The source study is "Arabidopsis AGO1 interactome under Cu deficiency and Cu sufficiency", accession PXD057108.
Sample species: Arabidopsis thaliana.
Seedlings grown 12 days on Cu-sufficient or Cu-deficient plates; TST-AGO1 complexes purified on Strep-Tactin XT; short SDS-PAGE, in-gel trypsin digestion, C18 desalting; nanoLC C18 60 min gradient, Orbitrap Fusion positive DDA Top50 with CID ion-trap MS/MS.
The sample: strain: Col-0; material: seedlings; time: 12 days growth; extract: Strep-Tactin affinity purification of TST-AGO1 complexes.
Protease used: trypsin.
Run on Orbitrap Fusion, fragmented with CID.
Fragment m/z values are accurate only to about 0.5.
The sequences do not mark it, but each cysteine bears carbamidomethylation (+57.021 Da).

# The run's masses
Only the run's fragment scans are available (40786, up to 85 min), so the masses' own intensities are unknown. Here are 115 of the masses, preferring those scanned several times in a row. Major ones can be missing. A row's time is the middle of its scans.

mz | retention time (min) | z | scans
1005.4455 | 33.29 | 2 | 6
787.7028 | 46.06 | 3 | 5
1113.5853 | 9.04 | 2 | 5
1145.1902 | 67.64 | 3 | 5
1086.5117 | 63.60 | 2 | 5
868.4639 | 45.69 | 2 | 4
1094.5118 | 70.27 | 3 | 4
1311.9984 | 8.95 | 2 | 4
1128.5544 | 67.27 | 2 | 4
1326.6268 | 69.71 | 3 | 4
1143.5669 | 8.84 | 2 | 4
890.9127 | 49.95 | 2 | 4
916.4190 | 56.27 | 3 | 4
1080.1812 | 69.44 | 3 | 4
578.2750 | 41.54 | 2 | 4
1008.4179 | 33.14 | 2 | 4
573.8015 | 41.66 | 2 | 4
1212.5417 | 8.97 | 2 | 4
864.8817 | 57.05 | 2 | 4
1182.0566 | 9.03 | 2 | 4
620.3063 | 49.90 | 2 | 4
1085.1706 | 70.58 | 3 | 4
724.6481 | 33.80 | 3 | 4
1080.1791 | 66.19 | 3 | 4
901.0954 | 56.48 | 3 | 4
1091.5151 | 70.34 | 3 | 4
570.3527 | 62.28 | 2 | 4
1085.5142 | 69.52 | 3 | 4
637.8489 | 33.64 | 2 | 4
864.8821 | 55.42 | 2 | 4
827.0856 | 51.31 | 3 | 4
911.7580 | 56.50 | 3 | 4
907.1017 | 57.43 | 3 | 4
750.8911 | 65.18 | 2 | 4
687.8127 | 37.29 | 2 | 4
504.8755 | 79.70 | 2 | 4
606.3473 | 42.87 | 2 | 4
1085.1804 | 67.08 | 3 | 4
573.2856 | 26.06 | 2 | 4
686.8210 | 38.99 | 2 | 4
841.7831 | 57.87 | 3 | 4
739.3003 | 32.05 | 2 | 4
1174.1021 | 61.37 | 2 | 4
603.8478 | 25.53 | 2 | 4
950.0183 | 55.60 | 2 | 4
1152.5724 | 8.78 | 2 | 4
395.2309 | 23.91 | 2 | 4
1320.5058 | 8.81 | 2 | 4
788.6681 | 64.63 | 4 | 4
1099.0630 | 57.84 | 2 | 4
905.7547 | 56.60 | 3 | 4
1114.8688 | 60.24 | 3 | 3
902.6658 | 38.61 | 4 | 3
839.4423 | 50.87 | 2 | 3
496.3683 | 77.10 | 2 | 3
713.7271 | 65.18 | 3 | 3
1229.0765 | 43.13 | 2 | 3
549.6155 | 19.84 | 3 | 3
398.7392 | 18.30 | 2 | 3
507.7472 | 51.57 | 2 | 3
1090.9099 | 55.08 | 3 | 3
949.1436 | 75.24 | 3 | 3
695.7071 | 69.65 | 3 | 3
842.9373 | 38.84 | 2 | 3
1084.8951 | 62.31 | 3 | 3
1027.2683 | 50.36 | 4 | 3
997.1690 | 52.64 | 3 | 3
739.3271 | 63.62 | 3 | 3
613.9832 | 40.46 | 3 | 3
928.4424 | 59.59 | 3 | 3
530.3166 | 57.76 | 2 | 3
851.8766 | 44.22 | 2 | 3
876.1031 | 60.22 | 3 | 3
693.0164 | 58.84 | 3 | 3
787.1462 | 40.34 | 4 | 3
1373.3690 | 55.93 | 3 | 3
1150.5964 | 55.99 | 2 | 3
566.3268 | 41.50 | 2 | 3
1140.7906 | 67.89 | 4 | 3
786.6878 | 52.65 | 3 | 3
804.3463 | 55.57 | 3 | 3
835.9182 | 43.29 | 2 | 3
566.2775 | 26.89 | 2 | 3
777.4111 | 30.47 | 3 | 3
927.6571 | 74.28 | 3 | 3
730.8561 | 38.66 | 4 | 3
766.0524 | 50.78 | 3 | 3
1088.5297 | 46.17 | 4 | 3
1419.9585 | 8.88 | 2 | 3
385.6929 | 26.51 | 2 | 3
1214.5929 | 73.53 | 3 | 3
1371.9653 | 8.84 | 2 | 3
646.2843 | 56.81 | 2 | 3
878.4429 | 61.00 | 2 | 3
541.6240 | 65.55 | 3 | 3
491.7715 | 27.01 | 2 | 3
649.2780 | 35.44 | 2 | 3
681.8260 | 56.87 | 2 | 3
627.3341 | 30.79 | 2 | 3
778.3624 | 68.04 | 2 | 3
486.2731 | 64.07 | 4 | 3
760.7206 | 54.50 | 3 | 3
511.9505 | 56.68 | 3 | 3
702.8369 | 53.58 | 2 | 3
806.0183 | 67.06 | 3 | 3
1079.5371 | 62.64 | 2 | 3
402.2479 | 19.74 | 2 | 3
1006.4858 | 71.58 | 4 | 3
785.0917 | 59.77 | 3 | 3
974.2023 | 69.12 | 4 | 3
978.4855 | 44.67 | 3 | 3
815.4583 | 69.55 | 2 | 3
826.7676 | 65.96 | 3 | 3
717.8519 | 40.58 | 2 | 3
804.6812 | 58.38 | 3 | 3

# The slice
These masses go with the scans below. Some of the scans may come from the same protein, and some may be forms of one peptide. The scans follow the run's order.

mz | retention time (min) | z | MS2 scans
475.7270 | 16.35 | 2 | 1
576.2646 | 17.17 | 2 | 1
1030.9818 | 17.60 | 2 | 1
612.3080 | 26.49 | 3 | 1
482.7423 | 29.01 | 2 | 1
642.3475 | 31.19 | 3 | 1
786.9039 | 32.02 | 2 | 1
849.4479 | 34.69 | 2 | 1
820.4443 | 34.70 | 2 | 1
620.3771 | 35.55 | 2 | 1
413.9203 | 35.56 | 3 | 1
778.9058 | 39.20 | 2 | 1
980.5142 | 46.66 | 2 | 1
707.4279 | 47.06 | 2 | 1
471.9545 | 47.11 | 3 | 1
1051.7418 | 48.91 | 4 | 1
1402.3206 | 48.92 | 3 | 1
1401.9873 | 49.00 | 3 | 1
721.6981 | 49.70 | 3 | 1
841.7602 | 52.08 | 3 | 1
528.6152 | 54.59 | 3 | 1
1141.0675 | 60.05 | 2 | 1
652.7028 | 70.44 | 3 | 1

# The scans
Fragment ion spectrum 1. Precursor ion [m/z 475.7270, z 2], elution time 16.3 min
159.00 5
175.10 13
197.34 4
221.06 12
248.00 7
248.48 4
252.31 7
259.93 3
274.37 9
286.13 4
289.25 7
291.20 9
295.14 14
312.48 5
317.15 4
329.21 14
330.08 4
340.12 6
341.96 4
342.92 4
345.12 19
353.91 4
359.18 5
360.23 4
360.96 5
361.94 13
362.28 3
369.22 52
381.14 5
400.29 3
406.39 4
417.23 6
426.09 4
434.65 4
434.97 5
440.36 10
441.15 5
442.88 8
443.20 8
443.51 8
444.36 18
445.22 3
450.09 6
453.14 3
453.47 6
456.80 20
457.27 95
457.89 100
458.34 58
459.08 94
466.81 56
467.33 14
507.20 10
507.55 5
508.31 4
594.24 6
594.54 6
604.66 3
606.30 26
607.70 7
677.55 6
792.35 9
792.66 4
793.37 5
Likeliest peptide: TGDAVDGTSK
Posterior probability: 90%
Not ruled out: -
From: Nuclear pore complex protein NUP1 (NUP1, Q9CAF4)
Peak labels:
- 159.00: b2
- 345.12: b4
- 426.09: b5-H2O
- 466.81: prec-H2O²⁺
- 507.20: y5
- 606.30: y6
- 792.35: y8

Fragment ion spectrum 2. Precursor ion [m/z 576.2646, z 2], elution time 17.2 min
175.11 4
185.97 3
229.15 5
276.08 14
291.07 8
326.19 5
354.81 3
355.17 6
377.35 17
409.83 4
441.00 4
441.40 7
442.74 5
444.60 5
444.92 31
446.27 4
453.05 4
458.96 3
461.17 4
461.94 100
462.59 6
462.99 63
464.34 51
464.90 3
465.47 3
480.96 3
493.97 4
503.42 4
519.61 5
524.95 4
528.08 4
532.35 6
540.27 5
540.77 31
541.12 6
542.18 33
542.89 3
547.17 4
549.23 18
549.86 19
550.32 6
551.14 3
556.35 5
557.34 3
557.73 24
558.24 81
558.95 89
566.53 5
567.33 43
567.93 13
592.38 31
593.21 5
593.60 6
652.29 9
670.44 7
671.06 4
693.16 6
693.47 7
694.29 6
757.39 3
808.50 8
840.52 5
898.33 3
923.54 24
Likeliest peptide: EVDDTQSTTR
Posterior probability: 99%
Not ruled out: -
From: KH domain-containing protein (At1g33680, Q0WLY0)
Peak labels:
- 229.15: b2
- 276.08: y2
- 326.19: b3-H2O
- 377.35: y3
- 464.34: y4
- 532.35: a5
- 567.33: prec-H2O²⁺
- 592.38: y5
- 593.21: y5 isotope
- 670.44: b6-H2O
- 693.47: y6
- 757.39: b7-H2O
- 808.50: y7
- 923.54: y8

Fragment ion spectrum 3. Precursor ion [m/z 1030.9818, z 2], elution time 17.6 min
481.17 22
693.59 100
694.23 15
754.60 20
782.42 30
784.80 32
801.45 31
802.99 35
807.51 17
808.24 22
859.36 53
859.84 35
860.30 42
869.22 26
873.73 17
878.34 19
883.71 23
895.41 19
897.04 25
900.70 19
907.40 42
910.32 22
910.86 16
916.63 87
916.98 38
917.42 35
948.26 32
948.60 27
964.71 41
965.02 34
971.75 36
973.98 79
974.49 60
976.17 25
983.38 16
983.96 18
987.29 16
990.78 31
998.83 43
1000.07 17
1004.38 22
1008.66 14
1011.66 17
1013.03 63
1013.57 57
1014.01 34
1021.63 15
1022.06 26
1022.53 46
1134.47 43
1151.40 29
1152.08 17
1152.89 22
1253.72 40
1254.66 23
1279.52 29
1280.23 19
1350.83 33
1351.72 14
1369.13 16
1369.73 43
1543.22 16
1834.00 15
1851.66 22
Likeliest peptide: EVNGGSTHKEVDDTQSTTR
Posterior probability: 90%
Not ruled out: -
From: KH domain-containing protein (At1g33680, Q0WLY0)
Peak labels:
- 693.59: y6
- 754.60: a8
- 782.42: b8
- 802.99: y14²⁺
- 808.24: y7
- 910.32: b9
- 916.98: y17²⁺
- 1011.66: a10
- 1021.63: b10-H2O
- 1022.06: prec-H2O²⁺
- 1151.40: y10
- 1253.72: b12
- 1254.66: b12 isotope
- 1279.52: y11

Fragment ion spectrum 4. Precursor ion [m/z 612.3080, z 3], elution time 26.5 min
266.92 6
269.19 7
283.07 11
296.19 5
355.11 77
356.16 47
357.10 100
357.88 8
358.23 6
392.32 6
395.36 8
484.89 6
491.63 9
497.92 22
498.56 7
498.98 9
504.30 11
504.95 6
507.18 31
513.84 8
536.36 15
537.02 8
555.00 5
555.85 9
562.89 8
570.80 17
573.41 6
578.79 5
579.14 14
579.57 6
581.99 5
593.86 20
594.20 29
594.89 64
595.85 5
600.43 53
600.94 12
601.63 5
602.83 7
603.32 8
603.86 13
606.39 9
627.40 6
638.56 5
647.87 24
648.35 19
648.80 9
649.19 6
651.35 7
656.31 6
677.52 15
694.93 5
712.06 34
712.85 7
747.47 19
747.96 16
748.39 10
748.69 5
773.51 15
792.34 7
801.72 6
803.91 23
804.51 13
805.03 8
Likeliest peptide: EVLAQSEKTGDAVDGTSK
Posterior probability: 99%
Not ruled out: -
From: Nuclear pore complex protein NUP1 (NUP1, Q9CAF4)
Peak labels:
- 392.32: y4
- 507.18: y5
- 570.80: b11-H2O²⁺
- 647.87: y13²⁺
- 677.52: y7
- 712.06: y14²⁺
- 747.47: y15²⁺
- 792.34: y8
- 803.91: y16²⁺

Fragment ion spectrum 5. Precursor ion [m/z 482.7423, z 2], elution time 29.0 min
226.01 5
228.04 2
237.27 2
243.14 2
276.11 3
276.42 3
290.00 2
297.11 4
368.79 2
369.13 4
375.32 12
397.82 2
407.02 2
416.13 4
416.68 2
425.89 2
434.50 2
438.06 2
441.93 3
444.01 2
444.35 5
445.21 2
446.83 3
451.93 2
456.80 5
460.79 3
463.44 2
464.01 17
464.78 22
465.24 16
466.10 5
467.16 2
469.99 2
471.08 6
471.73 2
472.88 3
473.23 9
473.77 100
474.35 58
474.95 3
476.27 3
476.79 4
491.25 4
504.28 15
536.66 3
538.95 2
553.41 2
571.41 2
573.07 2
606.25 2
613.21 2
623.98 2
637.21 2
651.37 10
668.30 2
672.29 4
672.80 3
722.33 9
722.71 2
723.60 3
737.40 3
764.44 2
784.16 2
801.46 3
Likeliest peptide: QNAFEVEK
Posterior probability: 98%
Not ruled out: -
From: Nuclear pore complex protein NUP1 (NUP1, Q9CAF4)
Peak labels:
- 226.01: b2-NH3
- 243.14: b2
- 276.11: y2
- 297.11: b3-NH3
- 375.32: y3
- 444.35: b4-NH3
- 445.21: b4-NH3 isotope
- 473.77: prec-H2O²⁺
- 504.28: y4
- 651.37: y5
- 672.29: b6-NH3
- 722.33: y6
- 801.46: b7-NH3

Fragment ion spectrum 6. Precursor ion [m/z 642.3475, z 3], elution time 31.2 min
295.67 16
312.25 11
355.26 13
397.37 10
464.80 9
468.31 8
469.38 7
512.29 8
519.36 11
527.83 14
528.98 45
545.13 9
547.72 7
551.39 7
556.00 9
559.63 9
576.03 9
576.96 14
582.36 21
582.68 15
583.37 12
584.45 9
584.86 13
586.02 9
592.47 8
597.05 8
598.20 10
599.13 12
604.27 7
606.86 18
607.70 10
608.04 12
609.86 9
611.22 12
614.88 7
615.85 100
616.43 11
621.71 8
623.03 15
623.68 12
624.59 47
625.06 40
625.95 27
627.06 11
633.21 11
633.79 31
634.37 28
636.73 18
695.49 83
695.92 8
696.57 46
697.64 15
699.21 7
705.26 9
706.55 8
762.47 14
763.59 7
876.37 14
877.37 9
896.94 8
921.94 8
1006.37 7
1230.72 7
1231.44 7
Likeliest peptide: ARIQLIPQNEGDASKER
Posterior probability: 99%
Not ruled out: -
From: KH domain-containing protein (At1g33680, Q0WLY0)
Peak labels:
- 295.67: y5²⁺
- 519.36: y4
- 528.98: y14³⁺
- 582.68: b10²⁺
- 611.22: b11²⁺
- 615.85: y11²⁺
- 636.73: prec-H2O³⁺
- 695.49: b6
- 705.26: y6
- 762.47: y7
- 763.59: y7 isotope
- 876.37: b16²⁺
- 1230.72: y11

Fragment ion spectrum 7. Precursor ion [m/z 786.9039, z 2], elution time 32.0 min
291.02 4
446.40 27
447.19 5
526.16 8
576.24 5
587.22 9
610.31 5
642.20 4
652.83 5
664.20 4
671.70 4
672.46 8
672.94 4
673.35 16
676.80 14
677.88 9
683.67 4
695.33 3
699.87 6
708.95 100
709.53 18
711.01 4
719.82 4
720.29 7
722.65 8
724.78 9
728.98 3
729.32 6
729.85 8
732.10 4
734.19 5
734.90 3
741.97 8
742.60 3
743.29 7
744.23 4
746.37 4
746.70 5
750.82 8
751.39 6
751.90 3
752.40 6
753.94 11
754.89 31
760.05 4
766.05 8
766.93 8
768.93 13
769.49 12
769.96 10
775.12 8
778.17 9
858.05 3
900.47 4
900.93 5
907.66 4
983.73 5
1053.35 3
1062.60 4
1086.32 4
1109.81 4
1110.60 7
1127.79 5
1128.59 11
Likeliest peptide: GVPEQM(+15.99)EIKVPSDK
Posterior probability: 90%
Not ruled out: -
From: KH domain-containing protein (At1g33680, Q0WLY0)
Peak labels:
- 446.40: y4
- 673.35: y6
- 708.95: y12²⁺
- 769.49: y7-NH3 or b7-H2O
- 778.17: prec-H2O²⁺
- 900.47: b8
- 1062.60: y9
- 1110.60: b10-NH3

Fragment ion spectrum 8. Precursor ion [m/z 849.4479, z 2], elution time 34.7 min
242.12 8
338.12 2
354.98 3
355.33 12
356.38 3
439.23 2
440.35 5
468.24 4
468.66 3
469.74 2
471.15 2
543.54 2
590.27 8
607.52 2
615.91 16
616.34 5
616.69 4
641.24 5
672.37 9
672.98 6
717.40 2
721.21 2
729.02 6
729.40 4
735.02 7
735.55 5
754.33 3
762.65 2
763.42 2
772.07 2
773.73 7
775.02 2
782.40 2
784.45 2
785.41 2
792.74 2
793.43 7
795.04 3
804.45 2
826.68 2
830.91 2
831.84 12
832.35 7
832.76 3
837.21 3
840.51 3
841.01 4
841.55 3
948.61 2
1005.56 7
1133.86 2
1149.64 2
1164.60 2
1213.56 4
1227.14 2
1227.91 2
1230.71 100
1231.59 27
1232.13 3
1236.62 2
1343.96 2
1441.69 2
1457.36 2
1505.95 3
Against scan 6, this peptide measures about 227.14 Da lighter. The peaks in common include that scan's y11 and y11²⁺. Shifted by that mass: that scan's b6 to 468.24 (b4 here).
Likeliest peptide: IQLIPQNEGDASKER
Posterior probability: 99%
Not ruled out: -
From: KH domain-containing protein (At1g33680, Q0WLY0)
Peak labels:
- 242.12: b2
- 355.33: b3
- 356.38: b3 isotope
- 440.35: a4
- 468.24: b4
- 590.27: y5
- 615.91: y11²⁺
- 672.37: y12²⁺
- 729.02: y13²⁺
- 840.51: prec-H2O²⁺
- 1005.56: y9
- 1213.56: y11-NH3
- 1230.71: y11
- 1231.59: y11 isotope
- 1505.95: b14-H2O

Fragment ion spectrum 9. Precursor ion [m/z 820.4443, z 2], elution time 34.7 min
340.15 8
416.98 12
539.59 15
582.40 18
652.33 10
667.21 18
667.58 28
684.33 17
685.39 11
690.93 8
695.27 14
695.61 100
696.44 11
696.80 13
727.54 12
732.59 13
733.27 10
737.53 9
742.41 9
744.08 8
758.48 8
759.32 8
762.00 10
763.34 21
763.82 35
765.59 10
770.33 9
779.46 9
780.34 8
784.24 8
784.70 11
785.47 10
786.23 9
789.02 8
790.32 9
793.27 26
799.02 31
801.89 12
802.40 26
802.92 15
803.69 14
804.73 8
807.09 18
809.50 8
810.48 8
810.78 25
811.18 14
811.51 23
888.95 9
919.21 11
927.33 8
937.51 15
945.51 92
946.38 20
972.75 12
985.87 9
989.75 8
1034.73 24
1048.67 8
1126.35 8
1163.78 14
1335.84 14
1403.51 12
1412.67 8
Likeliest peptide: ARIQLIPQNEGDASK
Posterior probability: 99%
Not ruled out: -
From: KH domain-containing protein (At1g33680, Q0WLY0)
Peak labels:
- 582.40: b5
- 667.58: a6
- 695.61: b6
- 696.44: b6 isotope
- 811.51: prec-H2O²⁺
- 945.51: y9
- 946.38: y9 isotope
- 1034.73: b9
- 1163.78: b10
- 1335.84: b12

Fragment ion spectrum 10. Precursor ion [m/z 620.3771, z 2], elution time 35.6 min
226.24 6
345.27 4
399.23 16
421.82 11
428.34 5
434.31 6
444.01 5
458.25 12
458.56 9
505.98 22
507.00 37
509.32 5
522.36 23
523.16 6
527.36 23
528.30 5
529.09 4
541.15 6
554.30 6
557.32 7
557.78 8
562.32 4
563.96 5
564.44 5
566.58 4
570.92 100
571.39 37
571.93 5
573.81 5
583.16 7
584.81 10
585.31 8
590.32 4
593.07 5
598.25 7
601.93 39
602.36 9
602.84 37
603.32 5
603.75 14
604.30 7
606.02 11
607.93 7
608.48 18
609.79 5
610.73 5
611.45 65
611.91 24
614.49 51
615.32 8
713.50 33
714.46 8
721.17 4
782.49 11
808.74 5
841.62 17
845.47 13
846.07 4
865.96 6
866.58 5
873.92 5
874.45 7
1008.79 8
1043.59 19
Likeliest peptide: VPSDKVGVIIGR
Posterior probability: 99%
Not ruled out: -
From: KH domain-containing protein (At1g33680, Q0WLY0)
Peak labels:
- 345.27: y3
- 399.23: b4
- 458.25: y4
- 509.32: b5-H2O
- 522.36: y10²⁺
- 527.36: b5
- 528.30: b5 isotope
- 557.32: y5
- 570.92: y11²⁺
- 608.48: b6-H2O
- 611.45: prec-H2O²⁺
- 614.49: y6
- 615.32: y6 isotope
- 713.50: y7
- 714.46: y7 isotope
- 782.49: b8
- 841.62: y8
- 1008.79: b10
- 1043.59: y10

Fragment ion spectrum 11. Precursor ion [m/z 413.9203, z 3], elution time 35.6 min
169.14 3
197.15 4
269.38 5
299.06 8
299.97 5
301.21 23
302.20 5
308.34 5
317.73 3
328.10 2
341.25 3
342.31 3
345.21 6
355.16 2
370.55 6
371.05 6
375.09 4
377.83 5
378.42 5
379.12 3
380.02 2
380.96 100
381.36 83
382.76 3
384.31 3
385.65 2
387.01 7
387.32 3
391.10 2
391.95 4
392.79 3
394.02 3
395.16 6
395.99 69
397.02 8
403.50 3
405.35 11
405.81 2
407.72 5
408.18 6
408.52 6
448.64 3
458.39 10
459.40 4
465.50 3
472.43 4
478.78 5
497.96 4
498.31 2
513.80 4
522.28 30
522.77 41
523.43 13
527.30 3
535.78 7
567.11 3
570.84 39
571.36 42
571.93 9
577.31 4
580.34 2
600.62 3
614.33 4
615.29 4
The same neutral mass as scan 10, at another charge and at about the same time. The peaks in common include that scan's b5, y3, y4, y6, y10²⁺ and y11²⁺.
Likeliest peptide: VPSDKVGVIIGR
Posterior probability: 98%
Not ruled out: -
From: KH domain-containing protein (At1g33680, Q0WLY0)
Peak labels:
- 197.15: b2
- 345.21: y3
- 380.96: y11³⁺
- 458.39: y4
- 459.40: y4 isotope
- 522.77: y10²⁺
- 527.30: b5
- 570.84: y11²⁺
- 614.33: y6

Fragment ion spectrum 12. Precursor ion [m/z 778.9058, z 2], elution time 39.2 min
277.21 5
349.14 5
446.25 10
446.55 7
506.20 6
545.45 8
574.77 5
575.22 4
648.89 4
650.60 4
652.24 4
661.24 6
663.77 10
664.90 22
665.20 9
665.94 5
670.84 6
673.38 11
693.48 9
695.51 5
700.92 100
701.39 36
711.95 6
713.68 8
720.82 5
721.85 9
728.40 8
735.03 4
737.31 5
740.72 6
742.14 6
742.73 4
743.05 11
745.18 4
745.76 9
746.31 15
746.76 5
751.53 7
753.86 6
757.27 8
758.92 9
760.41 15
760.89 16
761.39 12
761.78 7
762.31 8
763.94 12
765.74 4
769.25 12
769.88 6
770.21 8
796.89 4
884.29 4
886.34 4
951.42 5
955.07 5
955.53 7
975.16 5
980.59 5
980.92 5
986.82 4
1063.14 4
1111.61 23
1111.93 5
Relative to scan 7, the neutral mass is about 16.00 Da lighter. Shared peaks include scan 7's y4 and y6. Moved by the same mass, divided by the ion's charge: that scan's y12²⁺ to 700.92.
Likeliest peptide: GVPEQMEIKVPSDK
Posterior probability: 90%
Not ruled out: -
From: KH domain-containing protein (At1g33680, Q0WLY0)
Peak labels:
- 349.14: y3
- 446.25: y4
- 545.45: y5
- 673.38: y6
- 700.92: y12²⁺
- 1111.61: b10

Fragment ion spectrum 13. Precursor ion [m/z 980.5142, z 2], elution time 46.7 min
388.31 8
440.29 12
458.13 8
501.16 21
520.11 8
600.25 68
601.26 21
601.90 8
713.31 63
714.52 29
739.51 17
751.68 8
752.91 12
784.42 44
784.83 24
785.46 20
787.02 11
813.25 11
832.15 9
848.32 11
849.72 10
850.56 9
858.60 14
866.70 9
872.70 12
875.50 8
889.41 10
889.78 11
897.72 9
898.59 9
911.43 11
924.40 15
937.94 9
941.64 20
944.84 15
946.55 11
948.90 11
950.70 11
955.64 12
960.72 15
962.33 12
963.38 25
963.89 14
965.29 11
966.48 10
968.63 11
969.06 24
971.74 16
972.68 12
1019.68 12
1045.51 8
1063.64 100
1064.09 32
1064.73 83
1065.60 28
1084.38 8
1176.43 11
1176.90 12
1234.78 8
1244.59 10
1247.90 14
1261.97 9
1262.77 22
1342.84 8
Likeliest peptide: (+42.01)-AEEEVIAIPVQPSDHKR
Posterior probability: 99%
Not ruled out: -
From: KH domain-containing protein (At1g33680, Q0WLY0)
Peak labels:
- 440.29: y3
- 501.16: b4
- 600.25: b5
- 601.26: b5 isotope
- 713.31: b6
- 739.51: y6
- 784.42: b7
- 971.74: prec-H2O²⁺
- 1063.64: y9
- 1176.90: y10
- 1247.90: y11
- 1342.84: y12-H2O

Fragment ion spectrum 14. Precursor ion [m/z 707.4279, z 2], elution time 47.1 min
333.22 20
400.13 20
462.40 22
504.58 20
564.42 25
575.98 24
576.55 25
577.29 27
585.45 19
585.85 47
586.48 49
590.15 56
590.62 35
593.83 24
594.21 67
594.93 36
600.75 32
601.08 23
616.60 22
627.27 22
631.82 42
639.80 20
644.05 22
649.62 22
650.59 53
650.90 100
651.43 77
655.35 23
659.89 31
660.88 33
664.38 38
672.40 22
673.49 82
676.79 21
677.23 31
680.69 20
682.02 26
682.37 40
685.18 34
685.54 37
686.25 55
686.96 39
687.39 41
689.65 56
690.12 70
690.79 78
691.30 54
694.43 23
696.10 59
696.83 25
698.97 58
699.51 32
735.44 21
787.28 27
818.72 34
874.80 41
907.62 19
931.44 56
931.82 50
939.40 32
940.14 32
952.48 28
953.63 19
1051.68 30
Likeliest peptide: ILQQLDKLVSTR
Posterior probability: 98%
Not ruled out: -
From: Nuclear pore complex protein NUP1 (NUP1, Q9CAF4)
Peak labels:
- 462.40: y4
- 650.90: y11²⁺
- 694.43: b6-NH3
- 931.44: y8
- 952.48: b8
- 953.63: b8 isotope
- 1051.68: b9

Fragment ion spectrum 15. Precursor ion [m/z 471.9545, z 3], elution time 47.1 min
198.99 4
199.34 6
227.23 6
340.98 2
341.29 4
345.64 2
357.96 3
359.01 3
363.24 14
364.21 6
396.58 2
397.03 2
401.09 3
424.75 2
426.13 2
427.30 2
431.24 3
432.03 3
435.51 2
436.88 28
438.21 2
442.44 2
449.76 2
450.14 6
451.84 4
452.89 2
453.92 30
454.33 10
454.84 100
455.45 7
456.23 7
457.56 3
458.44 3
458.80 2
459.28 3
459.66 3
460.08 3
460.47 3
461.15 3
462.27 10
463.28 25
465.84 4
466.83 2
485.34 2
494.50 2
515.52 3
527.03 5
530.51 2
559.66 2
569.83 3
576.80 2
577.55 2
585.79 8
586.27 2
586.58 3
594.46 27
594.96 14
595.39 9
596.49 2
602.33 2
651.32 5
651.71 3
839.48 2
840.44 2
Likeliest peptide: ILQQLDKLVSTR
Posterior probability: 99%
Not ruled out: -
From: Nuclear pore complex protein NUP1 (NUP1, Q9CAF4)
Peak labels:
- 227.23: b2
- 363.24: y3
- 462.27: y4
- 585.79: y10-H2O²⁺ or y10-NH3²⁺
- 594.46: y10²⁺
- 839.48: b7

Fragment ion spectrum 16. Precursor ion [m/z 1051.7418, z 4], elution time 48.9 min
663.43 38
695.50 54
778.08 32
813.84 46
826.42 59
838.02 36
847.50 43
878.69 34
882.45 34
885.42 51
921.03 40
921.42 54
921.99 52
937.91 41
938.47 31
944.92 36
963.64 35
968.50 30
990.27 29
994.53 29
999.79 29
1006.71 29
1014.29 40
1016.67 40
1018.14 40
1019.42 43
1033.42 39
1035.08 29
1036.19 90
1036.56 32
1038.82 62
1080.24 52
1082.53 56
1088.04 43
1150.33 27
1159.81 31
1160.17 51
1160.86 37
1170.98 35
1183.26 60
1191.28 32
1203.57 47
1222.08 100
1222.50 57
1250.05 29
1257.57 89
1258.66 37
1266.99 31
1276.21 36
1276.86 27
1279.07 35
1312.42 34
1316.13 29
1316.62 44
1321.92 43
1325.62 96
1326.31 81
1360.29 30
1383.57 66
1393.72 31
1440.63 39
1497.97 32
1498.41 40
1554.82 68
Likeliest peptide: KLENLESEILEQQHAGSIDNDVSVDDDKNASDYCQPK
Posterior probability: 90%
Not ruled out: -
From: KH domain-containing protein (At1g33680, Q0WLY0)
Peak labels:
- 695.50: y5
- 968.50: y8
- 1006.71: y27-H2O³⁺
- 1082.53: y9
- 1160.17: y31³⁺
- 1321.92: y35³⁺
- 1325.62: y11 or y24²⁺
- 1440.63: y12
- 1497.97: b27²⁺
- 1554.82: b13

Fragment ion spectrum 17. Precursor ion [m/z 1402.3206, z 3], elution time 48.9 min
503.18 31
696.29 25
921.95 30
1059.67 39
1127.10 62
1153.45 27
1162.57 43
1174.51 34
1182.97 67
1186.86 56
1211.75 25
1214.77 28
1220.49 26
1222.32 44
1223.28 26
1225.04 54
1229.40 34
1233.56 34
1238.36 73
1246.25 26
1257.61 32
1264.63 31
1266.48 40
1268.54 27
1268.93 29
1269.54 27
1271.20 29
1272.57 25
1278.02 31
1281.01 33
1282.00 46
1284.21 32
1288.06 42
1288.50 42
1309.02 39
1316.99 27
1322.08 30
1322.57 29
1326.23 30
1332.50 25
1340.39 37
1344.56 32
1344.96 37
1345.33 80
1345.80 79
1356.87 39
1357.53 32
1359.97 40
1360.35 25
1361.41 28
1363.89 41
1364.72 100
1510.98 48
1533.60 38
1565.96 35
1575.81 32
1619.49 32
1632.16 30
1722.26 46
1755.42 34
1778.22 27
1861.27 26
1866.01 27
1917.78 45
Likeliest peptide: KLENLESEILEQQHAGSIDNDVSVDDDKNASDYCQ(+0.98)PK
Posterior probability: 45%
Not ruled out: KLENLESEILEQQHAGSIDNDVSVDDDKN(+0.98)ASDYCQPK (prob. 5%); KLENLESEILEQQHAGSIDN(+0.98)DVSVDDDKNASDYCQPK (prob. 5%)
The peaks do not settle the modification site.
From: KH domain-containing protein (At1g33680, Q0WLY0), if the peptide is right
Peak labels for the leading candidate:
- 696.29: y5
- 1182.97: b21²⁺
- 1211.75: y10
- 1222.32: y22²⁺
- 1225.04: b33³⁺
- 1257.61: y23²⁺
- 1316.99: y24-H2O²⁺ or b24-NH3²⁺
- 1322.08: y35³⁺
- 1326.23: y24²⁺
- 1359.97: y36³⁺
- 1632.16: y29²⁺
- 1755.42: b32²⁺
- 1861.27: y33²⁺
- 1917.78: y34²⁺

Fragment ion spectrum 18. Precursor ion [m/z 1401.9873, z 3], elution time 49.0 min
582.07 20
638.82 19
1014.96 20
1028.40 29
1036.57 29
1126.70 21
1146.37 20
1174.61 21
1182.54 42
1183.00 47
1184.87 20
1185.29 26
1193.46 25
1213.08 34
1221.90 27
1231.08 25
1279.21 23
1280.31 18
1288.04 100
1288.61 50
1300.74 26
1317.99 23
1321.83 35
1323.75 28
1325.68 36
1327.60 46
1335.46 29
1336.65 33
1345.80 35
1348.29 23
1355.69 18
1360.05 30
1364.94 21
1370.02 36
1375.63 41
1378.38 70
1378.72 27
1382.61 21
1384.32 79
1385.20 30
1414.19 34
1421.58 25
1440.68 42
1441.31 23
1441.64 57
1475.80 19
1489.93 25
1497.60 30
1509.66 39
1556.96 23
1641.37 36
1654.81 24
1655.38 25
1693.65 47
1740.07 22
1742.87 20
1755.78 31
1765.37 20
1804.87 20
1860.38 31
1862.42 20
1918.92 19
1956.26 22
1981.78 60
The same neutral mass as scan 16, in a different charge state and at about the same time. Shared peaks include scan 16's b27²⁺, y12 and y35³⁺.
Likeliest peptide: KLENLESEILEQQHAGSIDNDVSVDDDKNASDYCQPK
Posterior probability: 90%
Not ruled out: -
From: KH domain-containing protein (At1g33680, Q0WLY0)
Peak labels:
- 1183.00: b21²⁺
- 1193.46: y21²⁺ or y10-NH3
- 1221.90: y22²⁺
- 1321.83: y35³⁺
- 1325.68: y11 or y24²⁺
- 1382.61: b25²⁺
- 1440.68: y12
- 1497.60: b27²⁺
- 1755.78: b32²⁺
- 1860.38: y33²⁺
- 1981.78: y35²⁺

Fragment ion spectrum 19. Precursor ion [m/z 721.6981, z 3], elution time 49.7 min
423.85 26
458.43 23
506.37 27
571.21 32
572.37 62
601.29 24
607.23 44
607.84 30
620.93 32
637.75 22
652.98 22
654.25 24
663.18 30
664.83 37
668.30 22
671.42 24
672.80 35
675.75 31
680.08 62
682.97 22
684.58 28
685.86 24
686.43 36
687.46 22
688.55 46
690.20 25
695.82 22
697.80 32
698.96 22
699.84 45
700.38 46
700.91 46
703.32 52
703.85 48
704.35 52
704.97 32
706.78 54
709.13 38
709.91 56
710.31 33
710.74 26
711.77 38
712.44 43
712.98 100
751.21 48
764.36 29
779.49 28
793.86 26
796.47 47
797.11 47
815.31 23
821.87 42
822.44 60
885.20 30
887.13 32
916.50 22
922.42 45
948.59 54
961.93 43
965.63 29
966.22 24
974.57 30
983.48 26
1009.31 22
Likeliest peptide: FGQPAAPFSAPAVSESSGQISK
Posterior probability: 60%
Not ruled out: -
From: Nuclear pore complex protein NUP1 (NUP1, Q9CAF4), if the peptide is right
Peak labels:
- 572.37: b6
- 664.83: b14²⁺
- 796.47: y16²⁺
- 922.42: y9
- 965.63: b20²⁺
- 974.57: b10

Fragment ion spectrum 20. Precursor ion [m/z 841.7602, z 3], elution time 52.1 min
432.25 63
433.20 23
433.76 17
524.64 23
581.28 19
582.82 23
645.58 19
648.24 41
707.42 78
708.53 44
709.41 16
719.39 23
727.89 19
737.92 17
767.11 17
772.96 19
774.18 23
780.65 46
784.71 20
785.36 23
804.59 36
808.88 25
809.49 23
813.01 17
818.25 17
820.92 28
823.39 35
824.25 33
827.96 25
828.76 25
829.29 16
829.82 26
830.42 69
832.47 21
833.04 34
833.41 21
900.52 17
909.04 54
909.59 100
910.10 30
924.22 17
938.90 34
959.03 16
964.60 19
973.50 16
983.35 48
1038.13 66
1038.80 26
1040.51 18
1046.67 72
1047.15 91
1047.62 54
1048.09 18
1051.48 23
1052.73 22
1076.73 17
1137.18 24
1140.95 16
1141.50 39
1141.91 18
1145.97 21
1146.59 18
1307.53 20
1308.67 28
Likeliest peptide: NKFVAFPIEAVQQSNMASEPTSK
Posterior probability: 99%
Not ruled out: -
From: Nuclear pore complex protein NUP1 (NUP1, Q9CAF4)
Peak labels:
- 432.25: y4
- 433.20: y4 isotope
- 648.24: y6
- 707.42: b6
- 708.53: b6 isotope
- 719.39: y7
- 780.65: b14²⁺
- 832.47: y8-H2O
- 833.41: y8-NH3
- 909.04: y17²⁺
- 938.90: b17²⁺
- 964.60: y9
- 1046.67: b9 or b19²⁺
- 1051.48: y10
- 1141.50: y21²⁺
- 1145.97: b21²⁺
- 1307.53: y12

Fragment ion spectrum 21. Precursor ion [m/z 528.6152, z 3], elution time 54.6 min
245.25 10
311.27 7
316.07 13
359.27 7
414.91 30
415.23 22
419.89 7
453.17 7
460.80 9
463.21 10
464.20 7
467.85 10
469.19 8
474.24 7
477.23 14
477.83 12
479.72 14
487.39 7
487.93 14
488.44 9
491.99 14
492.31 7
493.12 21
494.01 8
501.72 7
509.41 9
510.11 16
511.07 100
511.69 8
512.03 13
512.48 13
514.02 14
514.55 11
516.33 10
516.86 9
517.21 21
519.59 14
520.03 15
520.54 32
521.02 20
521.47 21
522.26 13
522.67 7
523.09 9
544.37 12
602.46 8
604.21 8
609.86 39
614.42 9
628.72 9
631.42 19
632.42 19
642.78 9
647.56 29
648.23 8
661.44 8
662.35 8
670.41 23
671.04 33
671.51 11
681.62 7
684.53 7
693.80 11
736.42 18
Likeliest peptide: LMNKDFGFSGILGGK
Posterior probability: 99%
Not ruled out: -
From: Pectin acetylesterase 11 (PAE11, Q9FH82)
Peak labels:
- 245.25: b2
- 359.27: b3
- 477.23: b8²⁺
- 491.99: y10²⁺
- 520.54: b9²⁺
- 544.37: y6
- 631.42: y7
- 662.35: b12²⁺
- 670.41: y13²⁺

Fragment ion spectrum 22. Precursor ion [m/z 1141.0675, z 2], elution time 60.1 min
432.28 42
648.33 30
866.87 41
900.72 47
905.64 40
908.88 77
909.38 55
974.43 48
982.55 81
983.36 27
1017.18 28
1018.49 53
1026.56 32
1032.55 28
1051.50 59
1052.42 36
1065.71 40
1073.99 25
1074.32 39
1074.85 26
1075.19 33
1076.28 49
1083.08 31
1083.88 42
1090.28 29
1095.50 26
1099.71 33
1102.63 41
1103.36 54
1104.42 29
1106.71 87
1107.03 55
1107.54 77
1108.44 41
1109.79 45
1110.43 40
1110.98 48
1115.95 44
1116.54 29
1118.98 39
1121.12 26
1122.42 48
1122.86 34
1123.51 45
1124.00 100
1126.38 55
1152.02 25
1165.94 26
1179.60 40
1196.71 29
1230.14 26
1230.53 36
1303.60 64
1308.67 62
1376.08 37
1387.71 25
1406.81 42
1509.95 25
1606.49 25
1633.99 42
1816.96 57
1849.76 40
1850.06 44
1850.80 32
Relative to scan 20, the neutral mass is about 242.14 Da lighter. Recurring here: scan 20's y4, y6 and y10.
Likeliest peptide: FVAFPIEAVQQSNMASEPTSK
Posterior probability: 99%
Not ruled out: -
From: Nuclear pore complex protein NUP1 (NUP1, Q9CAF4)
Peak labels:
- 432.28: y4
- 648.33: y6
- 974.43: b9
- 982.55: y18²⁺
- 1051.50: y10
- 1052.42: y10 isotope
- 1102.63: b10
- 1179.60: y11
- 1230.53: b11
- 1406.81: y13
- 1633.99: b15
- 1816.96: y17
- 1850.06: b17

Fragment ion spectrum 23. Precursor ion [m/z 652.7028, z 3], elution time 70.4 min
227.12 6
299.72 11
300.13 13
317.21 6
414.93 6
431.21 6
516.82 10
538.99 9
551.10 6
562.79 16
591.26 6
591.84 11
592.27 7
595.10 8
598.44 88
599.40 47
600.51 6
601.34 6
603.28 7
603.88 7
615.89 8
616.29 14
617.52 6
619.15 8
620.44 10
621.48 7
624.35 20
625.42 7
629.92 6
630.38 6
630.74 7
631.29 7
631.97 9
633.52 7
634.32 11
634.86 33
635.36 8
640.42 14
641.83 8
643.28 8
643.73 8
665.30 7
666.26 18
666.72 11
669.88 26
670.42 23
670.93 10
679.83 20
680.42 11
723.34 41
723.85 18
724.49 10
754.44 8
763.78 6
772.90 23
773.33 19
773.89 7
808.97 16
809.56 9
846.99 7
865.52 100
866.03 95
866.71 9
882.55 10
Likeliest peptide: LINAVIAEVEAGGVPALAAR with a sodium ion in place of a proton (+21.982 Da) (unlocalised)
Posterior probability: 90%
Not ruled out: -
From: KH domain-containing protein (At1g33680, Q0WLY0)
Peak labels:
- 227.12: b2
- 299.72: y6²⁺
- 317.21: y3
- 598.44: y6
- 624.35: b6
- 625.42: b6 isotope
- 630.38: b13²⁺
- 631.29: y13²⁺
- 666.72: y14²⁺
- 679.83: b14²⁺
- 723.34: y15²⁺
- 754.44: y8
- 772.90: y16²⁺
- 865.52: y18²⁺
- 882.55: y10

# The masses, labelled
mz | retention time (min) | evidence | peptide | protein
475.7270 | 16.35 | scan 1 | TGDAVDGTSK | NUP1
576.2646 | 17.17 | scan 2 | EVDDTQSTTR | KH domain-containing protein (Q0WLY0)
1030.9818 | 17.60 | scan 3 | EVNGGSTHKEVDDTQSTTR | KH domain-containing protein (Q0WLY0)
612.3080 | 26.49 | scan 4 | EVLAQSEKTGDAVDGTSK | NUP1
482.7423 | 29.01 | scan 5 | QNAFEVEK | NUP1
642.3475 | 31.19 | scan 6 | ARIQLIPQNEGDASKER | KH domain-containing protein (Q0WLY0)
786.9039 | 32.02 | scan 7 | GVPEQM(+15.99)EIKVPSDK | KH domain-containing protein (Q0WLY0)
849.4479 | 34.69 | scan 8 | IQLIPQNEGDASKER | KH domain-containing protein (Q0WLY0)
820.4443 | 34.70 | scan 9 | ARIQLIPQNEGDASK | KH domain-containing protein (Q0WLY0)
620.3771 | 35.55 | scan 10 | VPSDKVGVIIGR | KH domain-containing protein (Q0WLY0)
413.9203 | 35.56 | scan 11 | VPSDKVGVIIGR | KH domain-containing protein (Q0WLY0)
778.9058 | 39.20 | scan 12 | GVPEQMEIKVPSDK | KH domain-containing protein (Q0WLY0)
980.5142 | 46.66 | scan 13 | (+42.01)-AEEEVIAIPVQPSDHKR | KH domain-containing protein (Q0WLY0)
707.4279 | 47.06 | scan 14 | ILQQLDKLVSTR | NUP1
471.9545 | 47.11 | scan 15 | ILQQLDKLVSTR | NUP1
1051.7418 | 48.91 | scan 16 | KLENLESEILEQQHAGSIDNDVSVDDDKNASDYCQPK | KH domain-containing protein (Q0WLY0)
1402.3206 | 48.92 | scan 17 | KLENLESEILEQQHAGSIDNDVSVDDDKNASDYCQ(+0.98)PK (only a guess) | KH domain-containing protein (Q0WLY0), if the peptide is right
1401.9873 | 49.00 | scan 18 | KLENLESEILEQQHAGSIDNDVSVDDDKNASDYCQPK | KH domain-containing protein (Q0WLY0)
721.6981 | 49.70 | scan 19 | FGQPAAPFSAPAVSESSGQISK (uncertain) | NUP1, if the peptide is right
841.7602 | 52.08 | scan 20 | NKFVAFPIEAVQQSNMASEPTSK | NUP1
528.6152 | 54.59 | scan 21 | LMNKDFGFSGILGGK | PAE11
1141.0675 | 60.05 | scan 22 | FVAFPIEAVQQSNMASEPTSK | NUP1
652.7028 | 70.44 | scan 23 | LINAVIAEVEAGGVPALAAR plus a sodium ion in place of a proton (+21.982 Da), site not determined | KH domain-containing protein (Q0WLY0)

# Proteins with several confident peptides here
- Scans 1, 4, 5, 14, 15, 20 and 22: 6 peptides of Nuclear pore complex protein NUP1 (NUP1, Q9CAF4). These scans cover residues 427-438, 495-512, 572-579 and 622-644 of its 1309 residues. Scan 19 may belong here too.
- Scans 2, 3, 6, 7, 8, 9, 10, 11, 12, 13, 16, 18 and 23: 10 peptides of KH domain-containing protein (At1g33680, Q0WLY0). These scans cover residues 2-55, 216-234, 297-337 and 351-367 of its 763 residues. Scan 17 may belong here too.